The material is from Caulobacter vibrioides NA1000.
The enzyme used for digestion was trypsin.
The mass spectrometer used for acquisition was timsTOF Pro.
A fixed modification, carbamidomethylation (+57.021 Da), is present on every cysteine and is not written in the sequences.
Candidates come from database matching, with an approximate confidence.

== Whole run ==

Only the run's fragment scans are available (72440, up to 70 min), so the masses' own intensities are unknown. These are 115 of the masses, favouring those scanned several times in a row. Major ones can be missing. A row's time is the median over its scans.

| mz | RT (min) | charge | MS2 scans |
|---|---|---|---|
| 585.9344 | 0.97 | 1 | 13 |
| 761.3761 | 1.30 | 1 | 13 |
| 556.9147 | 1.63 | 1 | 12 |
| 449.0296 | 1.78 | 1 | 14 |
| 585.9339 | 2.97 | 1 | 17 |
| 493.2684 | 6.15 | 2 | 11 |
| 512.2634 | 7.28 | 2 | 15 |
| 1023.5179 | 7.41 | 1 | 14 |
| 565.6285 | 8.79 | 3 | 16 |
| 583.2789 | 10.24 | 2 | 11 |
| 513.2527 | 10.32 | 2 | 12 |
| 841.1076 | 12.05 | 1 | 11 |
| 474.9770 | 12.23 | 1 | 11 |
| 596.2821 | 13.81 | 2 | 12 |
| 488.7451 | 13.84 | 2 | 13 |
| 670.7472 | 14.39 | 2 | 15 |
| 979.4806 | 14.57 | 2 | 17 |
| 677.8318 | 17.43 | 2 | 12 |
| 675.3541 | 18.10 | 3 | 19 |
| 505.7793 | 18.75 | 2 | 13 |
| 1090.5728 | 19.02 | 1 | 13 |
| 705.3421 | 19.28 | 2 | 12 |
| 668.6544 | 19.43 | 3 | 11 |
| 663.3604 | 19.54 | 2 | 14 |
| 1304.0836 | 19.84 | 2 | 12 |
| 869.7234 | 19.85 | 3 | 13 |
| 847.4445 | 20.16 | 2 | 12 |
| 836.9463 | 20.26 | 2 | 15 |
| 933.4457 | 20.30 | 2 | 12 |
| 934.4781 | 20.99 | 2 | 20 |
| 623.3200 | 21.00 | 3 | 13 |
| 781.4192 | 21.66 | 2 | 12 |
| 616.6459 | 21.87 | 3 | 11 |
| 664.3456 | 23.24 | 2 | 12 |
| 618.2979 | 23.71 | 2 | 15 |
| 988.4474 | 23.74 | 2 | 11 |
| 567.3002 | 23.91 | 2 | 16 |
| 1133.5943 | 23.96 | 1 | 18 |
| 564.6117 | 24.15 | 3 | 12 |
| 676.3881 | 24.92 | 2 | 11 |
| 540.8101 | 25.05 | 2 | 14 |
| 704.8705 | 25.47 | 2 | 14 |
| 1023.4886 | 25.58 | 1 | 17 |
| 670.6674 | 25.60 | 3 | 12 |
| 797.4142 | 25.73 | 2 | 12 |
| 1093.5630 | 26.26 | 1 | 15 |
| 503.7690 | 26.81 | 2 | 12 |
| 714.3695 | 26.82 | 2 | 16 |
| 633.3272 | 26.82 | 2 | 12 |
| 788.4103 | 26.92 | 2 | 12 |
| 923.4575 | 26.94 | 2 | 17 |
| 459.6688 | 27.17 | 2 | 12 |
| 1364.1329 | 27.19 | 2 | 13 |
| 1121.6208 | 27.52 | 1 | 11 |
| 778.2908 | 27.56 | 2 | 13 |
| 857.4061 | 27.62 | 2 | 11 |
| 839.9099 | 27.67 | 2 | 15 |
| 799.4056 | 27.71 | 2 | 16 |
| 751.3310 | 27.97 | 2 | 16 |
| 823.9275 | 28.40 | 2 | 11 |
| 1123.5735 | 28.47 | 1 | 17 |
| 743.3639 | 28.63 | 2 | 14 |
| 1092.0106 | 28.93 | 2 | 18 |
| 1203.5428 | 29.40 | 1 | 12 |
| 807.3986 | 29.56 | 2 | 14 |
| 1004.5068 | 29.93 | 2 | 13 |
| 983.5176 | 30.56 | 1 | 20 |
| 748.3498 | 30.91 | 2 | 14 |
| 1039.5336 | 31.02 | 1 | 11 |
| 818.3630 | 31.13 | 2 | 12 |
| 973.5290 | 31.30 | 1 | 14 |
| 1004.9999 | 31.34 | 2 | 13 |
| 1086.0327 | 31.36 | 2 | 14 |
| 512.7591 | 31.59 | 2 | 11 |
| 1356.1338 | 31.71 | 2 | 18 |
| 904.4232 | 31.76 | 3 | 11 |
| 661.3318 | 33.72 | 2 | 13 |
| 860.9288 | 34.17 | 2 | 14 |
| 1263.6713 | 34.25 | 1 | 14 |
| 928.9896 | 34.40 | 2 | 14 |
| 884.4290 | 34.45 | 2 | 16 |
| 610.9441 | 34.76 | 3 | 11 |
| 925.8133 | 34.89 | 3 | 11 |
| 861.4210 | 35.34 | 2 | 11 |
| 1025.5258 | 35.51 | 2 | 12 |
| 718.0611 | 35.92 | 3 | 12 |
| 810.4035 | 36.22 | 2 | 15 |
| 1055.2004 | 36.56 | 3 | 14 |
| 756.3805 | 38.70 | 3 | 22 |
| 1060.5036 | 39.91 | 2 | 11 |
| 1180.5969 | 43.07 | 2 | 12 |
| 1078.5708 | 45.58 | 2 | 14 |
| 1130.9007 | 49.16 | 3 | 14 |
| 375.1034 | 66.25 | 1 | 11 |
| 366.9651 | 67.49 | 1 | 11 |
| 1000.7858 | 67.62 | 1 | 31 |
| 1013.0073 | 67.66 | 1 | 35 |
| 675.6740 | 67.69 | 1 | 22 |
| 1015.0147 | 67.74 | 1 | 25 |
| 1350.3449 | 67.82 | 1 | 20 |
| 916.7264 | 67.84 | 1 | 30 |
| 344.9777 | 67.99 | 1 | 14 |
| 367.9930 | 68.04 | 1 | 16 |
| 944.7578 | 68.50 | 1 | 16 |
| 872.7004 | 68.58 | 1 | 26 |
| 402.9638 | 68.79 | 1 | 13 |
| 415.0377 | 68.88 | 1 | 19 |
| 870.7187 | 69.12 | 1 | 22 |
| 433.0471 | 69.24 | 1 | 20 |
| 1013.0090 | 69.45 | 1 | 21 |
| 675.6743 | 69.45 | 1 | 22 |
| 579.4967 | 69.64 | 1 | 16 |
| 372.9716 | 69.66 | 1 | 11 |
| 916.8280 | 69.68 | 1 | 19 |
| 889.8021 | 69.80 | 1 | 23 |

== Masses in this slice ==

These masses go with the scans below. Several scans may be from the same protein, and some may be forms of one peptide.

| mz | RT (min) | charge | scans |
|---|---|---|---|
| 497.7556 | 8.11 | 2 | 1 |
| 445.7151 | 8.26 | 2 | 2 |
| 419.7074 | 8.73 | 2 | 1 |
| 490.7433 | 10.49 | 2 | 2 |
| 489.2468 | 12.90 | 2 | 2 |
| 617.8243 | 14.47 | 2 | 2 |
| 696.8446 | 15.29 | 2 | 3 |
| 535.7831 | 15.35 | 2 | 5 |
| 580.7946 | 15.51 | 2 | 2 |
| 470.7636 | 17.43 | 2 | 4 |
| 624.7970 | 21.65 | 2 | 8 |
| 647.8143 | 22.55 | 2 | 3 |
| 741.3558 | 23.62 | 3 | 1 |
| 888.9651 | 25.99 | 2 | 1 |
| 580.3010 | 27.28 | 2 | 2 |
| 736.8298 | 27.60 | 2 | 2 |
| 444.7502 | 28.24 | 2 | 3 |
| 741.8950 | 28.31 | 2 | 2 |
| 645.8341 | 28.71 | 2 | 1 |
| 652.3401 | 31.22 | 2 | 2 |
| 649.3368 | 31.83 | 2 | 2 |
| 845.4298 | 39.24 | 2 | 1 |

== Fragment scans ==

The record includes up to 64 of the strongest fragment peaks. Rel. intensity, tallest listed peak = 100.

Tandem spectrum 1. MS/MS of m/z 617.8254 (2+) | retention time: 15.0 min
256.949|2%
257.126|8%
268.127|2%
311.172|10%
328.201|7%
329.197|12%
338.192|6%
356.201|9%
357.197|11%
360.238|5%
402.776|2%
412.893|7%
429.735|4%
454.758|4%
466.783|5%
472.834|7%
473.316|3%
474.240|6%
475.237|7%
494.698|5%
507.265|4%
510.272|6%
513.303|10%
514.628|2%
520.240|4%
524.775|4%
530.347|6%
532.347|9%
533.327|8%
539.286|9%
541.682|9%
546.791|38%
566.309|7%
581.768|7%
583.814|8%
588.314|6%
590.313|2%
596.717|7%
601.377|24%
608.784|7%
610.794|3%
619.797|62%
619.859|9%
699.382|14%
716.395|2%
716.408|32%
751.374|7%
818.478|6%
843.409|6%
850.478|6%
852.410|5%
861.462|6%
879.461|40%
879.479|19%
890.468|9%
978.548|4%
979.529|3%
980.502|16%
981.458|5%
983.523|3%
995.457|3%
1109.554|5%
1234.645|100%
Suggested sequence: AANVYDAGIRGK, probability 0.99
Peak annotations: 360.238 y3; 473.316 y4; 530.347 y5; 601.377 y6; 716.408 y7; 879.461 y8; 978.548 y9; 546.791 y10^2; 257.126 b3; 699.382 y7-NH3; 861.462 y8-H2O; 507.265 b10-H2O^2

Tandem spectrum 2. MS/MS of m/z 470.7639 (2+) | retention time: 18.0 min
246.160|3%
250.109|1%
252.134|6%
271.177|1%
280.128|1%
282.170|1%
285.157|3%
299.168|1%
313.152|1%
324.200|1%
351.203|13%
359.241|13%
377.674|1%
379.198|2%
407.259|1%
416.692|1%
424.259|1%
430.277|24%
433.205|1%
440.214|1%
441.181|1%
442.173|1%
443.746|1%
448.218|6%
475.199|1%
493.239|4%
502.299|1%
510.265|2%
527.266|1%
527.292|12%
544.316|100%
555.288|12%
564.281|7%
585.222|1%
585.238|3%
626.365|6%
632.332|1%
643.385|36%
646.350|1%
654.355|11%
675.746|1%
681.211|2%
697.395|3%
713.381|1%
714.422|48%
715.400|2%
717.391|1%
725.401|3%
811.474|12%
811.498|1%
Suggested sequence: EPAVNAIAR, probability 0.99
Peak annotations: 246.160 y2; 359.241 y3; 430.277 y4; 544.316 y5; 643.385 y6; 714.422 y7; 811.474 y8; 527.292 y5-NH3; 626.365 y6-NH3; 697.395 y7-NH3; 280.128 b3-H2O; 379.198 b4-H2O; 493.239 b5-H2O; 564.281 b6-H2O; 299.168 int NAI

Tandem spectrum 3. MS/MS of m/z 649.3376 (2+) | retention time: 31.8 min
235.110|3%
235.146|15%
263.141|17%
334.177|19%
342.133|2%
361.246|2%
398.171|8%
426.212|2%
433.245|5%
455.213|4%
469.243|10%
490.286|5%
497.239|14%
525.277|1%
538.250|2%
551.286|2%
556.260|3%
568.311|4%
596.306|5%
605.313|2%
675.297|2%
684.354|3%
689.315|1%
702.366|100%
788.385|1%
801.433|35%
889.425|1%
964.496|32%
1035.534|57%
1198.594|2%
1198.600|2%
Suggested sequence: VYAYVPDELTK, probability 0.99
Peak annotations: 361.246 y3; 490.286 y4; 605.313 y5; 702.366 y6; 801.433 y7; 964.496 y8; 1035.534 y9; 1198.600 y10; 263.141 b2; 334.177 b3; 497.239 b4; 596.306 b5; 684.354 y6-H2O; 235.146 a2; 469.243 a4; 568.311 a5; 398.171 int YAY; 455.213 int PDEL; 556.260 int PDELT

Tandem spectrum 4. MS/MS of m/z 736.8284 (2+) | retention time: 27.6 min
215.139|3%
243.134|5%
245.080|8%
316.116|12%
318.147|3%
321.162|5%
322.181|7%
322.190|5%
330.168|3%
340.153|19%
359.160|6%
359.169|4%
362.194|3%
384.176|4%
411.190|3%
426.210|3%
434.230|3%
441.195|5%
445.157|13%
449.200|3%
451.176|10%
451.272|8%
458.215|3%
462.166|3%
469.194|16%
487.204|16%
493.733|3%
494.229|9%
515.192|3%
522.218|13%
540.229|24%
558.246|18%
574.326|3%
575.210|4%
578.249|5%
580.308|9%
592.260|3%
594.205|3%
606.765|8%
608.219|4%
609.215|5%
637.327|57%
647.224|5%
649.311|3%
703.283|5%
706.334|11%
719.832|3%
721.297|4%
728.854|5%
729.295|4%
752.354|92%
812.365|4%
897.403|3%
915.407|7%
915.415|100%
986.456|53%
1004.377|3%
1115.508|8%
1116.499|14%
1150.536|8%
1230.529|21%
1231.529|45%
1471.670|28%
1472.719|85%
Suggested sequence: EIDEAYDGELYR, probability 0.99
Peak annotations: 451.272 y3; 580.308 y4; 637.327 y5; 752.354 y6; 915.415 y7; 458.215 y7^2; 986.456 y8; 493.733 y8^2; 1115.508 y9; 1230.529 y10; 243.134 b2; 487.204 b4; 558.246 b5; 721.297 b6; 321.162 y2-NH3; 897.403 y7-H2O; 606.765 y10-H2O^2; 340.153 b3-H2O; 469.194 b4-H2O; 540.229 b5-H2O; 703.283 b6-H2O; 1004.377 b9-H2O; 215.139 a2; 330.168 a3; 316.116 int DEA

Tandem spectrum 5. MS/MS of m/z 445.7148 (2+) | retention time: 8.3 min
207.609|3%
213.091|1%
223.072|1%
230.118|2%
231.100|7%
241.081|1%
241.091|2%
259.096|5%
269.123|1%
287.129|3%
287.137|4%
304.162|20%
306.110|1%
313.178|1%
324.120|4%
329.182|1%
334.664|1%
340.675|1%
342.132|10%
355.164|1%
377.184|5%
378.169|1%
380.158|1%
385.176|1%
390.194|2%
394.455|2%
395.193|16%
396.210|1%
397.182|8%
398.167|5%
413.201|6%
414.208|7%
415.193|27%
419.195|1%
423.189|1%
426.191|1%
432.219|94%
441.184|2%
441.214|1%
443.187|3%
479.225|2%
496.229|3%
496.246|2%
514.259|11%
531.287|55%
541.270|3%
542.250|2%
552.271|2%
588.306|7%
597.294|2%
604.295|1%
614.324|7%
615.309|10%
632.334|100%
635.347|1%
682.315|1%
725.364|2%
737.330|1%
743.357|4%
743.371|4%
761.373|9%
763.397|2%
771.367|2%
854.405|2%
Suggested sequence: EETVQER, probability 0.99
Peak annotations: 304.162 y2; 432.219 y3; 531.287 y4; 632.334 y5; 761.373 y6; 259.096 b2; 287.137 y2-NH3; 414.208 y3-H2O; 415.193 y3-NH3; 514.259 y4-NH3; 614.324 y5-H2O; 615.309 y5-NH3; 743.371 y6-H2O; 241.081 b2-H2O; 342.132 b3-H2O; 231.100 a2; 329.182 int TVQ

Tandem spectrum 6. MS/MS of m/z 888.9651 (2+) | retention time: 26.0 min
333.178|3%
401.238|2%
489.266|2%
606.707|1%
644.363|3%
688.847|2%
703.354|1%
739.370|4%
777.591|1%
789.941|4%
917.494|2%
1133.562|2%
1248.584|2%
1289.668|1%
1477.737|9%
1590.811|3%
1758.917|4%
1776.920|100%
Suggested sequence: VSITKDDTTIVDGVGEK, probability 0.99
Peak annotations: 333.178 y3; 489.266 y5; 703.354 y7; 917.494 y9; 1133.562 y11; 1248.584 y12; 688.847 y13^2; 1477.737 y14; 739.370 y14^2; 1590.811 y15; 401.238 b4; 644.363 b6; 1776.920 parent

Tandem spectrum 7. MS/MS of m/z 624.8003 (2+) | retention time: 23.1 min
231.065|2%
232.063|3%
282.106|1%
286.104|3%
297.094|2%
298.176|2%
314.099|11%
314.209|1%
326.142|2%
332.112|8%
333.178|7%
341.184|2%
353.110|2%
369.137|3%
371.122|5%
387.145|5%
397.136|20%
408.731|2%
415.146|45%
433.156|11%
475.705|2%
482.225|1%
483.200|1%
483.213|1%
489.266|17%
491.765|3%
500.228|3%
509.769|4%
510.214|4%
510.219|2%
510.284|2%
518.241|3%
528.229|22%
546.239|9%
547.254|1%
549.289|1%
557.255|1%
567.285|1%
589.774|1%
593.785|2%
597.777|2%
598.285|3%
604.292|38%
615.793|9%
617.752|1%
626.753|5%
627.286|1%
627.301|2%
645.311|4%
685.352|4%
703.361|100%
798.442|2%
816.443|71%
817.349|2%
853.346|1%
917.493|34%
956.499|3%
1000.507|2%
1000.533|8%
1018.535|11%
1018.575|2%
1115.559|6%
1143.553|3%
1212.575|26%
Compared with scan 6, this peptide measures about 528.33 Da lighter. Shared peaks include scan 6's y3, y5, y7 and y9.
Suggested sequence: DDTTIVDGVGEK, probability 0.99
Peak annotations: 333.178 y3; 489.266 y5; 604.292 y6; 703.361 y7; 816.443 y8; 408.731 y8^2; 917.493 y9; 1018.535 y10; 509.769 y10^2; 567.285 y11^2; 231.065 b2; 332.112 b3; 433.156 b4; 546.239 b5; 645.311 b6; 817.349 b8; 685.352 y7-H2O; 798.442 y8-H2O; 1000.533 y10-H2O; 1115.559 y11-H2O; 314.099 b3-H2O; 415.146 b4-H2O; 528.229 b5-H2O; 627.301 b6-H2O; 518.241 a5; 615.793 parent-H2O^2; 314.209 int TIV

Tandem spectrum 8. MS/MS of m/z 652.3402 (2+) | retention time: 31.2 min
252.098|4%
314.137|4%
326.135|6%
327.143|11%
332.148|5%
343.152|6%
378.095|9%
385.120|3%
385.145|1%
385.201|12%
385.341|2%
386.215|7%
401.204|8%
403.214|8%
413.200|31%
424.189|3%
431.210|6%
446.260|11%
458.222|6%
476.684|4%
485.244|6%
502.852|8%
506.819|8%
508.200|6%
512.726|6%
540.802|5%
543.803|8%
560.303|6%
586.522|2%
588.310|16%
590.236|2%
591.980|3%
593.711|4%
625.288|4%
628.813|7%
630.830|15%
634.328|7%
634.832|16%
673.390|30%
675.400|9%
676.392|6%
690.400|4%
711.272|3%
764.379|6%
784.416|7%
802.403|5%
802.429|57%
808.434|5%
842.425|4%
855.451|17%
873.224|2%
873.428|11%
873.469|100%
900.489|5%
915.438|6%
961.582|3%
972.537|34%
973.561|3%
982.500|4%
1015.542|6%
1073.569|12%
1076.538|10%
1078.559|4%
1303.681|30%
Suggested sequence: ETTVAELNDALK, probability 0.99
Peak annotations: 446.260 y4; 560.303 y5; 673.390 y6; 802.429 y7; 873.469 y8; 972.537 y9; 1073.569 y10; 332.148 b3; 431.210 b4; 784.416 y7-H2O; 855.451 y8-H2O; 314.137 b3-H2O; 413.200 b4-H2O; 1303.681 parent; 401.204 int TVAE

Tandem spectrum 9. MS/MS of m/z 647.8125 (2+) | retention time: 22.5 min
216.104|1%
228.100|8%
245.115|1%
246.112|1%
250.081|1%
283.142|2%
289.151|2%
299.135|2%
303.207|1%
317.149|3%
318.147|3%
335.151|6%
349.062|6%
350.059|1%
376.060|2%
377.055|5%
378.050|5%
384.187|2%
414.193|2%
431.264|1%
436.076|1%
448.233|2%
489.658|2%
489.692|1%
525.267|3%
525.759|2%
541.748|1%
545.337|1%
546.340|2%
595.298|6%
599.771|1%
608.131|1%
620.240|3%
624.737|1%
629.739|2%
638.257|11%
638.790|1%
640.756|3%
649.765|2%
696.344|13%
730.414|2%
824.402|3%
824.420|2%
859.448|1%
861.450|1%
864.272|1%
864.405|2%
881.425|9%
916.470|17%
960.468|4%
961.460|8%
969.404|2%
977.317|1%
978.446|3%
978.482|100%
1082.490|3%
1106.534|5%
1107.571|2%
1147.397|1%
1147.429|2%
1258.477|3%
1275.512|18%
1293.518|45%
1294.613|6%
Suggested sequence: STGAPGQTFICR, probability 0.90; or STGAPGQTFLCR, probability 0.10
Peak annotations, taking the likeliest candidate: 335.151 y2; 448.233 y3; 595.298 y4; 696.344 y5; 824.402 y6; 881.425 y7; 978.482 y8; 525.267 y9^2; 1106.534 y10; 246.112 b3; 317.149 b4; 414.193 b5; 960.468 b10; 864.405 y7-NH3; 961.460 y8-NH3; 228.100 b3-H2O; 299.135 b4-H2O; 289.151 a4; 1294.613 parent; 384.187 int PGQT

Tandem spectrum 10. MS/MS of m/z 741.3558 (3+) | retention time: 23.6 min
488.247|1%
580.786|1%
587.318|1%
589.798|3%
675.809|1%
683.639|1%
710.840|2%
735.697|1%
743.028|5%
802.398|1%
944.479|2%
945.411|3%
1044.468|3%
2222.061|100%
Suggested sequence: AVCLDDRDVPHAASQVTPDR, probability 0.90
Peak annotations: 488.247 y4; 587.318 y5; 802.398 y7; 944.479 y9; 589.798 y11^2; 945.411 b8; 1044.468 b9; 710.840 b13^2; 580.786 y11-H2O^2; 735.697 parent-NH3^3; 2222.061 parent

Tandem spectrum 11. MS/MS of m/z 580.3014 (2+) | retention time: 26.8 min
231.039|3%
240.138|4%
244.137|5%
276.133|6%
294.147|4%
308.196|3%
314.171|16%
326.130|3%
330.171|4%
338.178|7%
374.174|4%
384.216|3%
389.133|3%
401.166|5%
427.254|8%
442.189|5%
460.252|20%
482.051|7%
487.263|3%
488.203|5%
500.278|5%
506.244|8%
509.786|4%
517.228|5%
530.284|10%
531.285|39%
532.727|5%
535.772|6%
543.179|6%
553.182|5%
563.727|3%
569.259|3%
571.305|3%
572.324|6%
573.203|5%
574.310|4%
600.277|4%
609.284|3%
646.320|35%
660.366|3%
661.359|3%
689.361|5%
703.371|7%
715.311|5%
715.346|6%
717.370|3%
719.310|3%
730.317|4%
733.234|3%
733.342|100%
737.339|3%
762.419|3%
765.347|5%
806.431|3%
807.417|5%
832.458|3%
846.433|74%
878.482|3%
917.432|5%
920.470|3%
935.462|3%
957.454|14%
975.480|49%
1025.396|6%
Suggested sequence: ALELSDADVAR, probability 0.99
Peak annotations: 460.252 y4; 531.285 y5; 646.320 y6; 733.342 y7; 846.433 y8; 975.480 y9; 314.171 b3; 427.254 b4; 715.346 y7-H2O; 957.454 y9-H2O; 535.772 y10-H2O^2; 571.305 parent-H2O^2; 389.133 int SDAD; 401.166 int DADV

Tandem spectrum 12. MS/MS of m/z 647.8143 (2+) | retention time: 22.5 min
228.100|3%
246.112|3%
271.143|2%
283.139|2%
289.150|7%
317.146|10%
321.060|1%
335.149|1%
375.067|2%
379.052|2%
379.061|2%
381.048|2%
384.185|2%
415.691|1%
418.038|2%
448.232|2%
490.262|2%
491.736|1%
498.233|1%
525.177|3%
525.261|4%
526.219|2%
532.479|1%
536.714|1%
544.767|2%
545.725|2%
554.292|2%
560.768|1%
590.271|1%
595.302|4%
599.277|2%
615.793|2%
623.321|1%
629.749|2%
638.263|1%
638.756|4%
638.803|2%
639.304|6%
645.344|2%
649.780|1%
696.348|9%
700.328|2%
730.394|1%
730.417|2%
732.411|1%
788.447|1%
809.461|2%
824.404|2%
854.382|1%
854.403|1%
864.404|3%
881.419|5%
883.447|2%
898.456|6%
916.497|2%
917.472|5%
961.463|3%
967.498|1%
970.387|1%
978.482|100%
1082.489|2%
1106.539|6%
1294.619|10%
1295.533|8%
The same precursor as scan 9 and at about the same time. Shared peaks include that scan's y3, y4, y5, y6, y7, y8, y9^2 and y10.
Suggested sequence: STGAPGQTFICR, probability 0.90; or STGAPGQTFLCR, probability 0.10
Peak annotations, taking the likeliest candidate: 335.149 y2; 448.232 y3; 595.302 y4; 696.348 y5; 824.404 y6; 881.419 y7; 978.482 y8; 525.261 y9^2; 1106.539 y10; 317.146 b4; 599.277 b7; 700.328 b8; 864.404 y7-NH3; 961.463 y8-NH3; 544.767 y10-H2O^2; 228.100 b3-H2O; 289.150 a4; 638.803 parent-H2O^2; 639.304 parent-NH3^2; 1294.619 parent; 283.139 int PGQ; 384.185 int PGQT; 490.262 int QTFI

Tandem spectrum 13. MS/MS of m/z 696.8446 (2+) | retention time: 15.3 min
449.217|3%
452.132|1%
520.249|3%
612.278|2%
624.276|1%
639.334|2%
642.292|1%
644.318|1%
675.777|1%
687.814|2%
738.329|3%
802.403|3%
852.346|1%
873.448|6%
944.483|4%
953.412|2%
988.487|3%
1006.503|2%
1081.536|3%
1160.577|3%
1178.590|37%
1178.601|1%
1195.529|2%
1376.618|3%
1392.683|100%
Suggested sequence: DVPHAASQVTPDR, probability 0.99
Peak annotations: 802.403 y7; 873.448 y8; 944.483 y9; 1081.536 y10; 1178.590 y11; 639.334 y12^2; 449.217 b4; 520.249 b5; 1006.503 b10; 1160.577 y11-H2O; 988.487 b10-H2O; 1392.683 parent

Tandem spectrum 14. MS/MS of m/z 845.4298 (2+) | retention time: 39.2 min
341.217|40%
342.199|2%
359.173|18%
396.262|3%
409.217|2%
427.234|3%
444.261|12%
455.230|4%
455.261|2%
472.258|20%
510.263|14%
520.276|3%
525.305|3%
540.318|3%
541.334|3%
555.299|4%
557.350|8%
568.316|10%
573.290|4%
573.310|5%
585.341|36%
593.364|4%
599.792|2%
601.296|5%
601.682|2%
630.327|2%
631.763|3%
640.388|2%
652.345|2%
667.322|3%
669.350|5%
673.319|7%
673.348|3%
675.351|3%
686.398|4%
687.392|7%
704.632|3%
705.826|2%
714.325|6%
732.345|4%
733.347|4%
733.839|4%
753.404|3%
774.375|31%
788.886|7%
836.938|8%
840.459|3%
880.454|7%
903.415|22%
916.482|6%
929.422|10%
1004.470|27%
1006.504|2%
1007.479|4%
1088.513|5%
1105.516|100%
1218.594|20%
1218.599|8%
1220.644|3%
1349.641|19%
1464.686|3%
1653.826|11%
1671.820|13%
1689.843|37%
Suggested sequence: ILNMLTTETYTAYR, probability 0.99
Peak annotations: 409.217 y3; 510.263 y4; 673.319 y5; 774.375 y6; 903.415 y7; 1004.470 y8; 1105.516 y9; 1218.599 y10; 1349.641 y11; 732.345 y12^2; 788.886 y13^2; 341.217 b3; 472.258 b4; 585.341 b5; 686.398 b6; 916.482 b8; 601.296 y10-NH3^2; 455.230 b4-NH3; 568.316 b5-NH3; 444.261 a4; 557.350 a5; 1689.843 parent; 359.173 int LNM

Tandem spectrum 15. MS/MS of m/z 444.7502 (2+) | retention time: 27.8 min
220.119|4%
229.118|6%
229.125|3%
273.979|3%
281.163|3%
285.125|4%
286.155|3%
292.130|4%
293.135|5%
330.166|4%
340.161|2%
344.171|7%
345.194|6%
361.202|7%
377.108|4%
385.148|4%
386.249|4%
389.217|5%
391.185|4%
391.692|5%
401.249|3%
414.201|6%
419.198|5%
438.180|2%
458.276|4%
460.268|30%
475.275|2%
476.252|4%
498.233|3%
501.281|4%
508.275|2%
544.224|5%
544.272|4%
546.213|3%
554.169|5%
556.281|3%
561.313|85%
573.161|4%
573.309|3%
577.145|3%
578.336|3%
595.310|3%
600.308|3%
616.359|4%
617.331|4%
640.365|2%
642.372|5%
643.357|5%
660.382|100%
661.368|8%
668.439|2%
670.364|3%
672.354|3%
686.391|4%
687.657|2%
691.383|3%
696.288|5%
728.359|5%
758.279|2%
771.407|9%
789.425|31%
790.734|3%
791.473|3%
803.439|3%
Suggested sequence: VEVTVWR, probability 0.99
Peak annotations: 361.202 y2; 460.268 y3; 561.313 y4; 281.163 y4^2; 660.382 y5; 789.425 y6; 229.118 b2; 344.171 y2-NH3; 642.372 y5-H2O; 643.357 y5-NH3; 771.407 y6-H2O; 286.155 int VW; 330.166 int EVT

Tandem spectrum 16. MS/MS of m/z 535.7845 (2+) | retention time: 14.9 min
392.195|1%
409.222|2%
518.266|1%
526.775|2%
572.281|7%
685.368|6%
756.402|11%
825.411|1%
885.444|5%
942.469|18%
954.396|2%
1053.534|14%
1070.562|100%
Suggested sequence: KGEALYYAR, probability 0.99
Peak annotations: 409.222 y3; 572.281 y4; 685.368 y5; 756.402 y6; 885.444 y7; 942.469 y8; 825.411 b7; 392.195 y3-NH3; 526.775 parent-H2O^2; 1070.562 parent

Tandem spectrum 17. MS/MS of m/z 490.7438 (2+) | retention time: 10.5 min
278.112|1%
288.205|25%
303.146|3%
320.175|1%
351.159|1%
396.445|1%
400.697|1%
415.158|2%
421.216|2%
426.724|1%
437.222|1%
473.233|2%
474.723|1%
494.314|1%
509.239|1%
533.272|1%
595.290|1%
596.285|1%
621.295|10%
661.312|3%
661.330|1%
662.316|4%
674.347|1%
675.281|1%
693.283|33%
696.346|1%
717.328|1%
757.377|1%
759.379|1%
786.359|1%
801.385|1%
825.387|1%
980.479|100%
Suggested sequence: YREEDLR, probability 0.60
Peak annotations: 288.205 y2; 661.312 y5; 320.175 b2; 693.283 b5; 400.697 y6-NH3^2; 303.146 b2-NH3; 675.281 b5-H2O; 421.216 a3; 980.479 parent

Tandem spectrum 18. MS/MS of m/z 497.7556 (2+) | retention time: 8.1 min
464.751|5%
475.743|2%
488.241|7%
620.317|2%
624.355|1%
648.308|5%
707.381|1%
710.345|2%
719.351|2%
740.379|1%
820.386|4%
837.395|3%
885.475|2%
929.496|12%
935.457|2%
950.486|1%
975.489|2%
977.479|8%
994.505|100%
Suggested sequence: RQAYEATR, probability 0.90
Peak annotations: 710.345 y6; 648.308 b5; 719.351 b6; 820.386 b7; 620.317 a5; 994.505 parent

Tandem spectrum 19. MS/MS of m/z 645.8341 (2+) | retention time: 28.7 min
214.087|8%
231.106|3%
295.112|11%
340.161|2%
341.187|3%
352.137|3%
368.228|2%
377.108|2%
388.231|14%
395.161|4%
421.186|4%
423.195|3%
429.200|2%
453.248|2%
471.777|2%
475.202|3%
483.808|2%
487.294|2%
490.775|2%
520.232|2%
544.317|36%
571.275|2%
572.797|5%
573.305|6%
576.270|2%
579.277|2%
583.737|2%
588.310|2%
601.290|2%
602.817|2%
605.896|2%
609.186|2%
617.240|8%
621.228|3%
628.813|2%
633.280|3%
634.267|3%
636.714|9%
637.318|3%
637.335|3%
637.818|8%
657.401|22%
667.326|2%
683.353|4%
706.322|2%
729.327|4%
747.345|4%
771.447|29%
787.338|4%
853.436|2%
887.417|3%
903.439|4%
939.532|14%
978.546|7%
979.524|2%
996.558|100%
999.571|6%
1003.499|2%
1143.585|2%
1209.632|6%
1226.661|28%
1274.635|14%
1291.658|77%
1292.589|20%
Suggested sequence: FM[+15.9949]GPANLGVVNR, probability 0.99
Peak annotations: 388.231 y3; 487.294 y4; 544.317 y5; 657.401 y6; 771.447 y7; 939.532 y9; 996.558 y10; 1143.585 y11; 295.112 b2; 352.137 b3; 520.232 b5; 634.267 b6; 747.345 b7; 903.439 b9; 979.524 y10-NH3; 617.240 b6-NH3; 683.353 b7-CH4SO; 729.327 b7-H2O; 787.338 b8-NH3; 637.318 parent-NH3^2; 340.161 int GPAN; 453.248 int PANLG

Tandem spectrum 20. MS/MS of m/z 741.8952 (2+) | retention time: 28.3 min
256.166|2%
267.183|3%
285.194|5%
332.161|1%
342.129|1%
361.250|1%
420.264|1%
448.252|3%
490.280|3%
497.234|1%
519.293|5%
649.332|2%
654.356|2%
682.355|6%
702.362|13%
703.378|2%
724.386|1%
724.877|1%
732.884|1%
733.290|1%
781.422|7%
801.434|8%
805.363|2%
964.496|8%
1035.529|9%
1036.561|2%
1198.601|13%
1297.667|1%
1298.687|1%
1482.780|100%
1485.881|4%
Relative to scan 3, the neutral mass is about 185.12 Da heavier. Shared peaks include scan 3's y3, y4, y6, y7, y8, y9 and y10. Moved by the same mass: that scan's b2 to 448.252 (b4 here), b3 to 519.293 (b5 here), b4 to 682.355 (b6 here), b5 to 781.422 (b7 here).
Suggested sequence: GKVYAYVPDELTK, probability 0.99
Peak annotations: 361.250 y3; 490.280 y4; 702.362 y6; 801.434 y7; 964.496 y8; 1035.529 y9; 1198.601 y10; 1297.667 y11; 649.332 y11^2; 285.194 b3; 448.252 b4; 519.293 b5; 682.355 b6; 781.422 b7; 267.183 b3-H2O; 654.356 a6; 732.884 parent-H2O^2; 1482.780 parent; 342.129 int PDE

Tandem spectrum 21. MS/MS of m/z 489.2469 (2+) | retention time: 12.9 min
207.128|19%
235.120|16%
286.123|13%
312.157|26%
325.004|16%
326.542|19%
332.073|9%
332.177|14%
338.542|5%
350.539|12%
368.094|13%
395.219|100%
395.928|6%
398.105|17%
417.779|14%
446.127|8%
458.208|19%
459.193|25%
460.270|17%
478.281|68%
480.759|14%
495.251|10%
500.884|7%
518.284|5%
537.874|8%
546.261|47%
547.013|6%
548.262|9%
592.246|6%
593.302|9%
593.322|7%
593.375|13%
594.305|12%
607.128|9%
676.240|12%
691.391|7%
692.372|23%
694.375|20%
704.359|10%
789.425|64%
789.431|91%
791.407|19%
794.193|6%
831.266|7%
Suggested sequence: GMPVDPHPK, probability 0.98
Peak annotations: 478.281 y4; 593.302 y5; 692.372 y6; 789.425 y7; 395.219 y7^2; 286.123 b3; 460.270 y4-H2O; 312.157 int PVD

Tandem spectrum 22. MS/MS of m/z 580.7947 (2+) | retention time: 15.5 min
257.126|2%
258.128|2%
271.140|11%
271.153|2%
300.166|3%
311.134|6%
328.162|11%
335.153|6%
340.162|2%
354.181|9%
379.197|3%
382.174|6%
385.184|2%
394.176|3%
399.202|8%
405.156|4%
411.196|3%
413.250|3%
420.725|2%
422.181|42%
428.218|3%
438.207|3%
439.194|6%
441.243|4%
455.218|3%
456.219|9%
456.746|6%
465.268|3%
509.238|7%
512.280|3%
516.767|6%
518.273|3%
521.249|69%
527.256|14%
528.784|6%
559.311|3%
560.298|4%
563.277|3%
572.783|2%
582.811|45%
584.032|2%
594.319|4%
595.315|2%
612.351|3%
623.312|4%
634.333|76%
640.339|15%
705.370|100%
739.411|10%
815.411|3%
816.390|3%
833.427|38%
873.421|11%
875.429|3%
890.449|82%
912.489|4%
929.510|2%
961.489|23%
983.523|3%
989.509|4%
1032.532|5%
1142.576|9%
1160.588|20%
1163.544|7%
Suggested sequence: GAAAGQAIVSCR, probability 0.99
Peak annotations: 335.153 y2; 422.181 y3; 521.249 y4; 634.333 y5; 705.370 y6; 833.427 y7; 890.449 y8; 961.489 y9; 1032.532 y10; 516.767 y10^2; 271.140 b4; 328.162 b5; 456.219 b6; 527.256 b7; 640.339 b8; 739.411 b9; 405.156 y3-NH3; 815.411 y7-H2O; 873.421 y8-NH3; 438.207 b6-H2O; 439.194 b6-NH3; 623.312 b8-NH3; 300.166 a5; 1160.588 parent; 257.126 int AGQ

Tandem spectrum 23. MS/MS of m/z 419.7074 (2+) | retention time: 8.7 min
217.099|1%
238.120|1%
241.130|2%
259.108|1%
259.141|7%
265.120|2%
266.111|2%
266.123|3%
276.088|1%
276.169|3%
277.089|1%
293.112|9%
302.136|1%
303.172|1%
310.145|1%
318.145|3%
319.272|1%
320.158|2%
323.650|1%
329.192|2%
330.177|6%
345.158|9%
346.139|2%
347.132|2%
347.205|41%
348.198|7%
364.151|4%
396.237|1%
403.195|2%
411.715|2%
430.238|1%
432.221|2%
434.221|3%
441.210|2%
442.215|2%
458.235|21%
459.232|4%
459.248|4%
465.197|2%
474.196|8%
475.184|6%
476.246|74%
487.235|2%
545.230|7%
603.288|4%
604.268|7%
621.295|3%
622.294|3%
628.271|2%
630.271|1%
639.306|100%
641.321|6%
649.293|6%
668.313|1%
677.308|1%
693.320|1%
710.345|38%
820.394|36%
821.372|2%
Suggested sequence: QAYEATR, probability 0.99
Peak annotations: 276.169 y2; 347.205 y3; 476.246 y4; 639.306 y5; 320.158 y5^2; 710.345 y6; 259.141 y2-NH3; 329.192 y3-H2O; 330.177 y3-NH3; 458.235 y4-H2O; 621.295 y5-H2O; 693.320 y6-NH3; 345.158 b3-H2O; 346.139 b3-NH3; 474.196 b4-H2O; 475.184 b4-NH3; 545.230 b5-H2O; 265.120 int YE-CO; 293.112 int YE; 302.136 int EAT; 364.151 int AYE; 465.197 int YEAT

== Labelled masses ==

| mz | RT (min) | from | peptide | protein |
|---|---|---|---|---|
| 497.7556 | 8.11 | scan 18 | RQAYEATR | hfaE |
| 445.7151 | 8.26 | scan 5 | EETVQER | hfaE |
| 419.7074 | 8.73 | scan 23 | QAYEATR | hfaE |
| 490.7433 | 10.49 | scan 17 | YREEDLR (uncertain) | parE, if the peptide is right |
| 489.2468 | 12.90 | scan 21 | GMPVDPHPK | parE |
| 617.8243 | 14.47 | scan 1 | AANVYDAGIRGK | Methyltransferase (A0A0H3C813) |
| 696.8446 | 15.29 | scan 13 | DVPHAASQVTPDR | hfaE |
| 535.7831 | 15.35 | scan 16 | KGEALYYAR | hfaE |
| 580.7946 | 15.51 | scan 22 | GAAAGQAIVSCR | hfaE |
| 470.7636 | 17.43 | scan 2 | EPAVNAIAR | Methyltransferase (A0A0H3C813) |
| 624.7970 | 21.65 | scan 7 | DDTTIVDGVGEK | groEL |
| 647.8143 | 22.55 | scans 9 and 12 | STGAPGQTFICR | hfaE |
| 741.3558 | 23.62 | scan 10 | AVCLDDRDVPHAASQVTPDR | hfaE |
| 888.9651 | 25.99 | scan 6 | VSITKDDTTIVDGVGEK | groEL |
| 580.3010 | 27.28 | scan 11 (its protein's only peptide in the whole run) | ALELSDADVAR | hfsK (rests on one peptide) |
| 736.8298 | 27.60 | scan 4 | EIDEAYDGELYR | hfaE |
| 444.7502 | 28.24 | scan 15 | VEVTVWR | parE |
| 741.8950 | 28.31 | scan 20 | GKVYAYVPDELTK | Methyltransferase (A0A0H3C813) |
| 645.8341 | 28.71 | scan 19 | FM[+15.9949]GPANLGVVNR | Methyltransferase (A0A0H3C813) |
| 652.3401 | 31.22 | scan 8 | ETTVAELNDALK | Glyceraldehyde 3-phosphate dehydrogenase (A0A0H3CEP3) |
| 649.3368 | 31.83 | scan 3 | VYAYVPDELTK | Methyltransferase (A0A0H3C813) |
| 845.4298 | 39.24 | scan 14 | ILNMLTTETYTAYR | hfaE |

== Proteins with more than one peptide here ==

- Scans 1, 2, 3, 19 and 20: 5 peptides of Methyltransferase (CCNA_01415, A0A0H3C813). These scans cover residues 101-113, 118-126, 165-176 and 241-252 of its 265 residues.
- Scans 4, 5, 9, 10, 12, 13, 14, 16, 18, 22 and 23: 10 peptides of Holdfast attachment protein (hfaE, A0A0H3C9U6). These scans cover residues 147-154, 164-195, 216-248 and 271-291 of its 309 residues.
- Scans 6 and 7: 2 peptides of Chaperonin GroEL (groEL, B8H163). These scans cover residues 323-339 of its 547 residues.
- Scans 15 and 21: 2 peptides of DNA topoisomerase 4 subunit B (parE, O54479). These scans cover residues 126-134 and 180-186 of its 695 residues. Scan 17 may belong here too.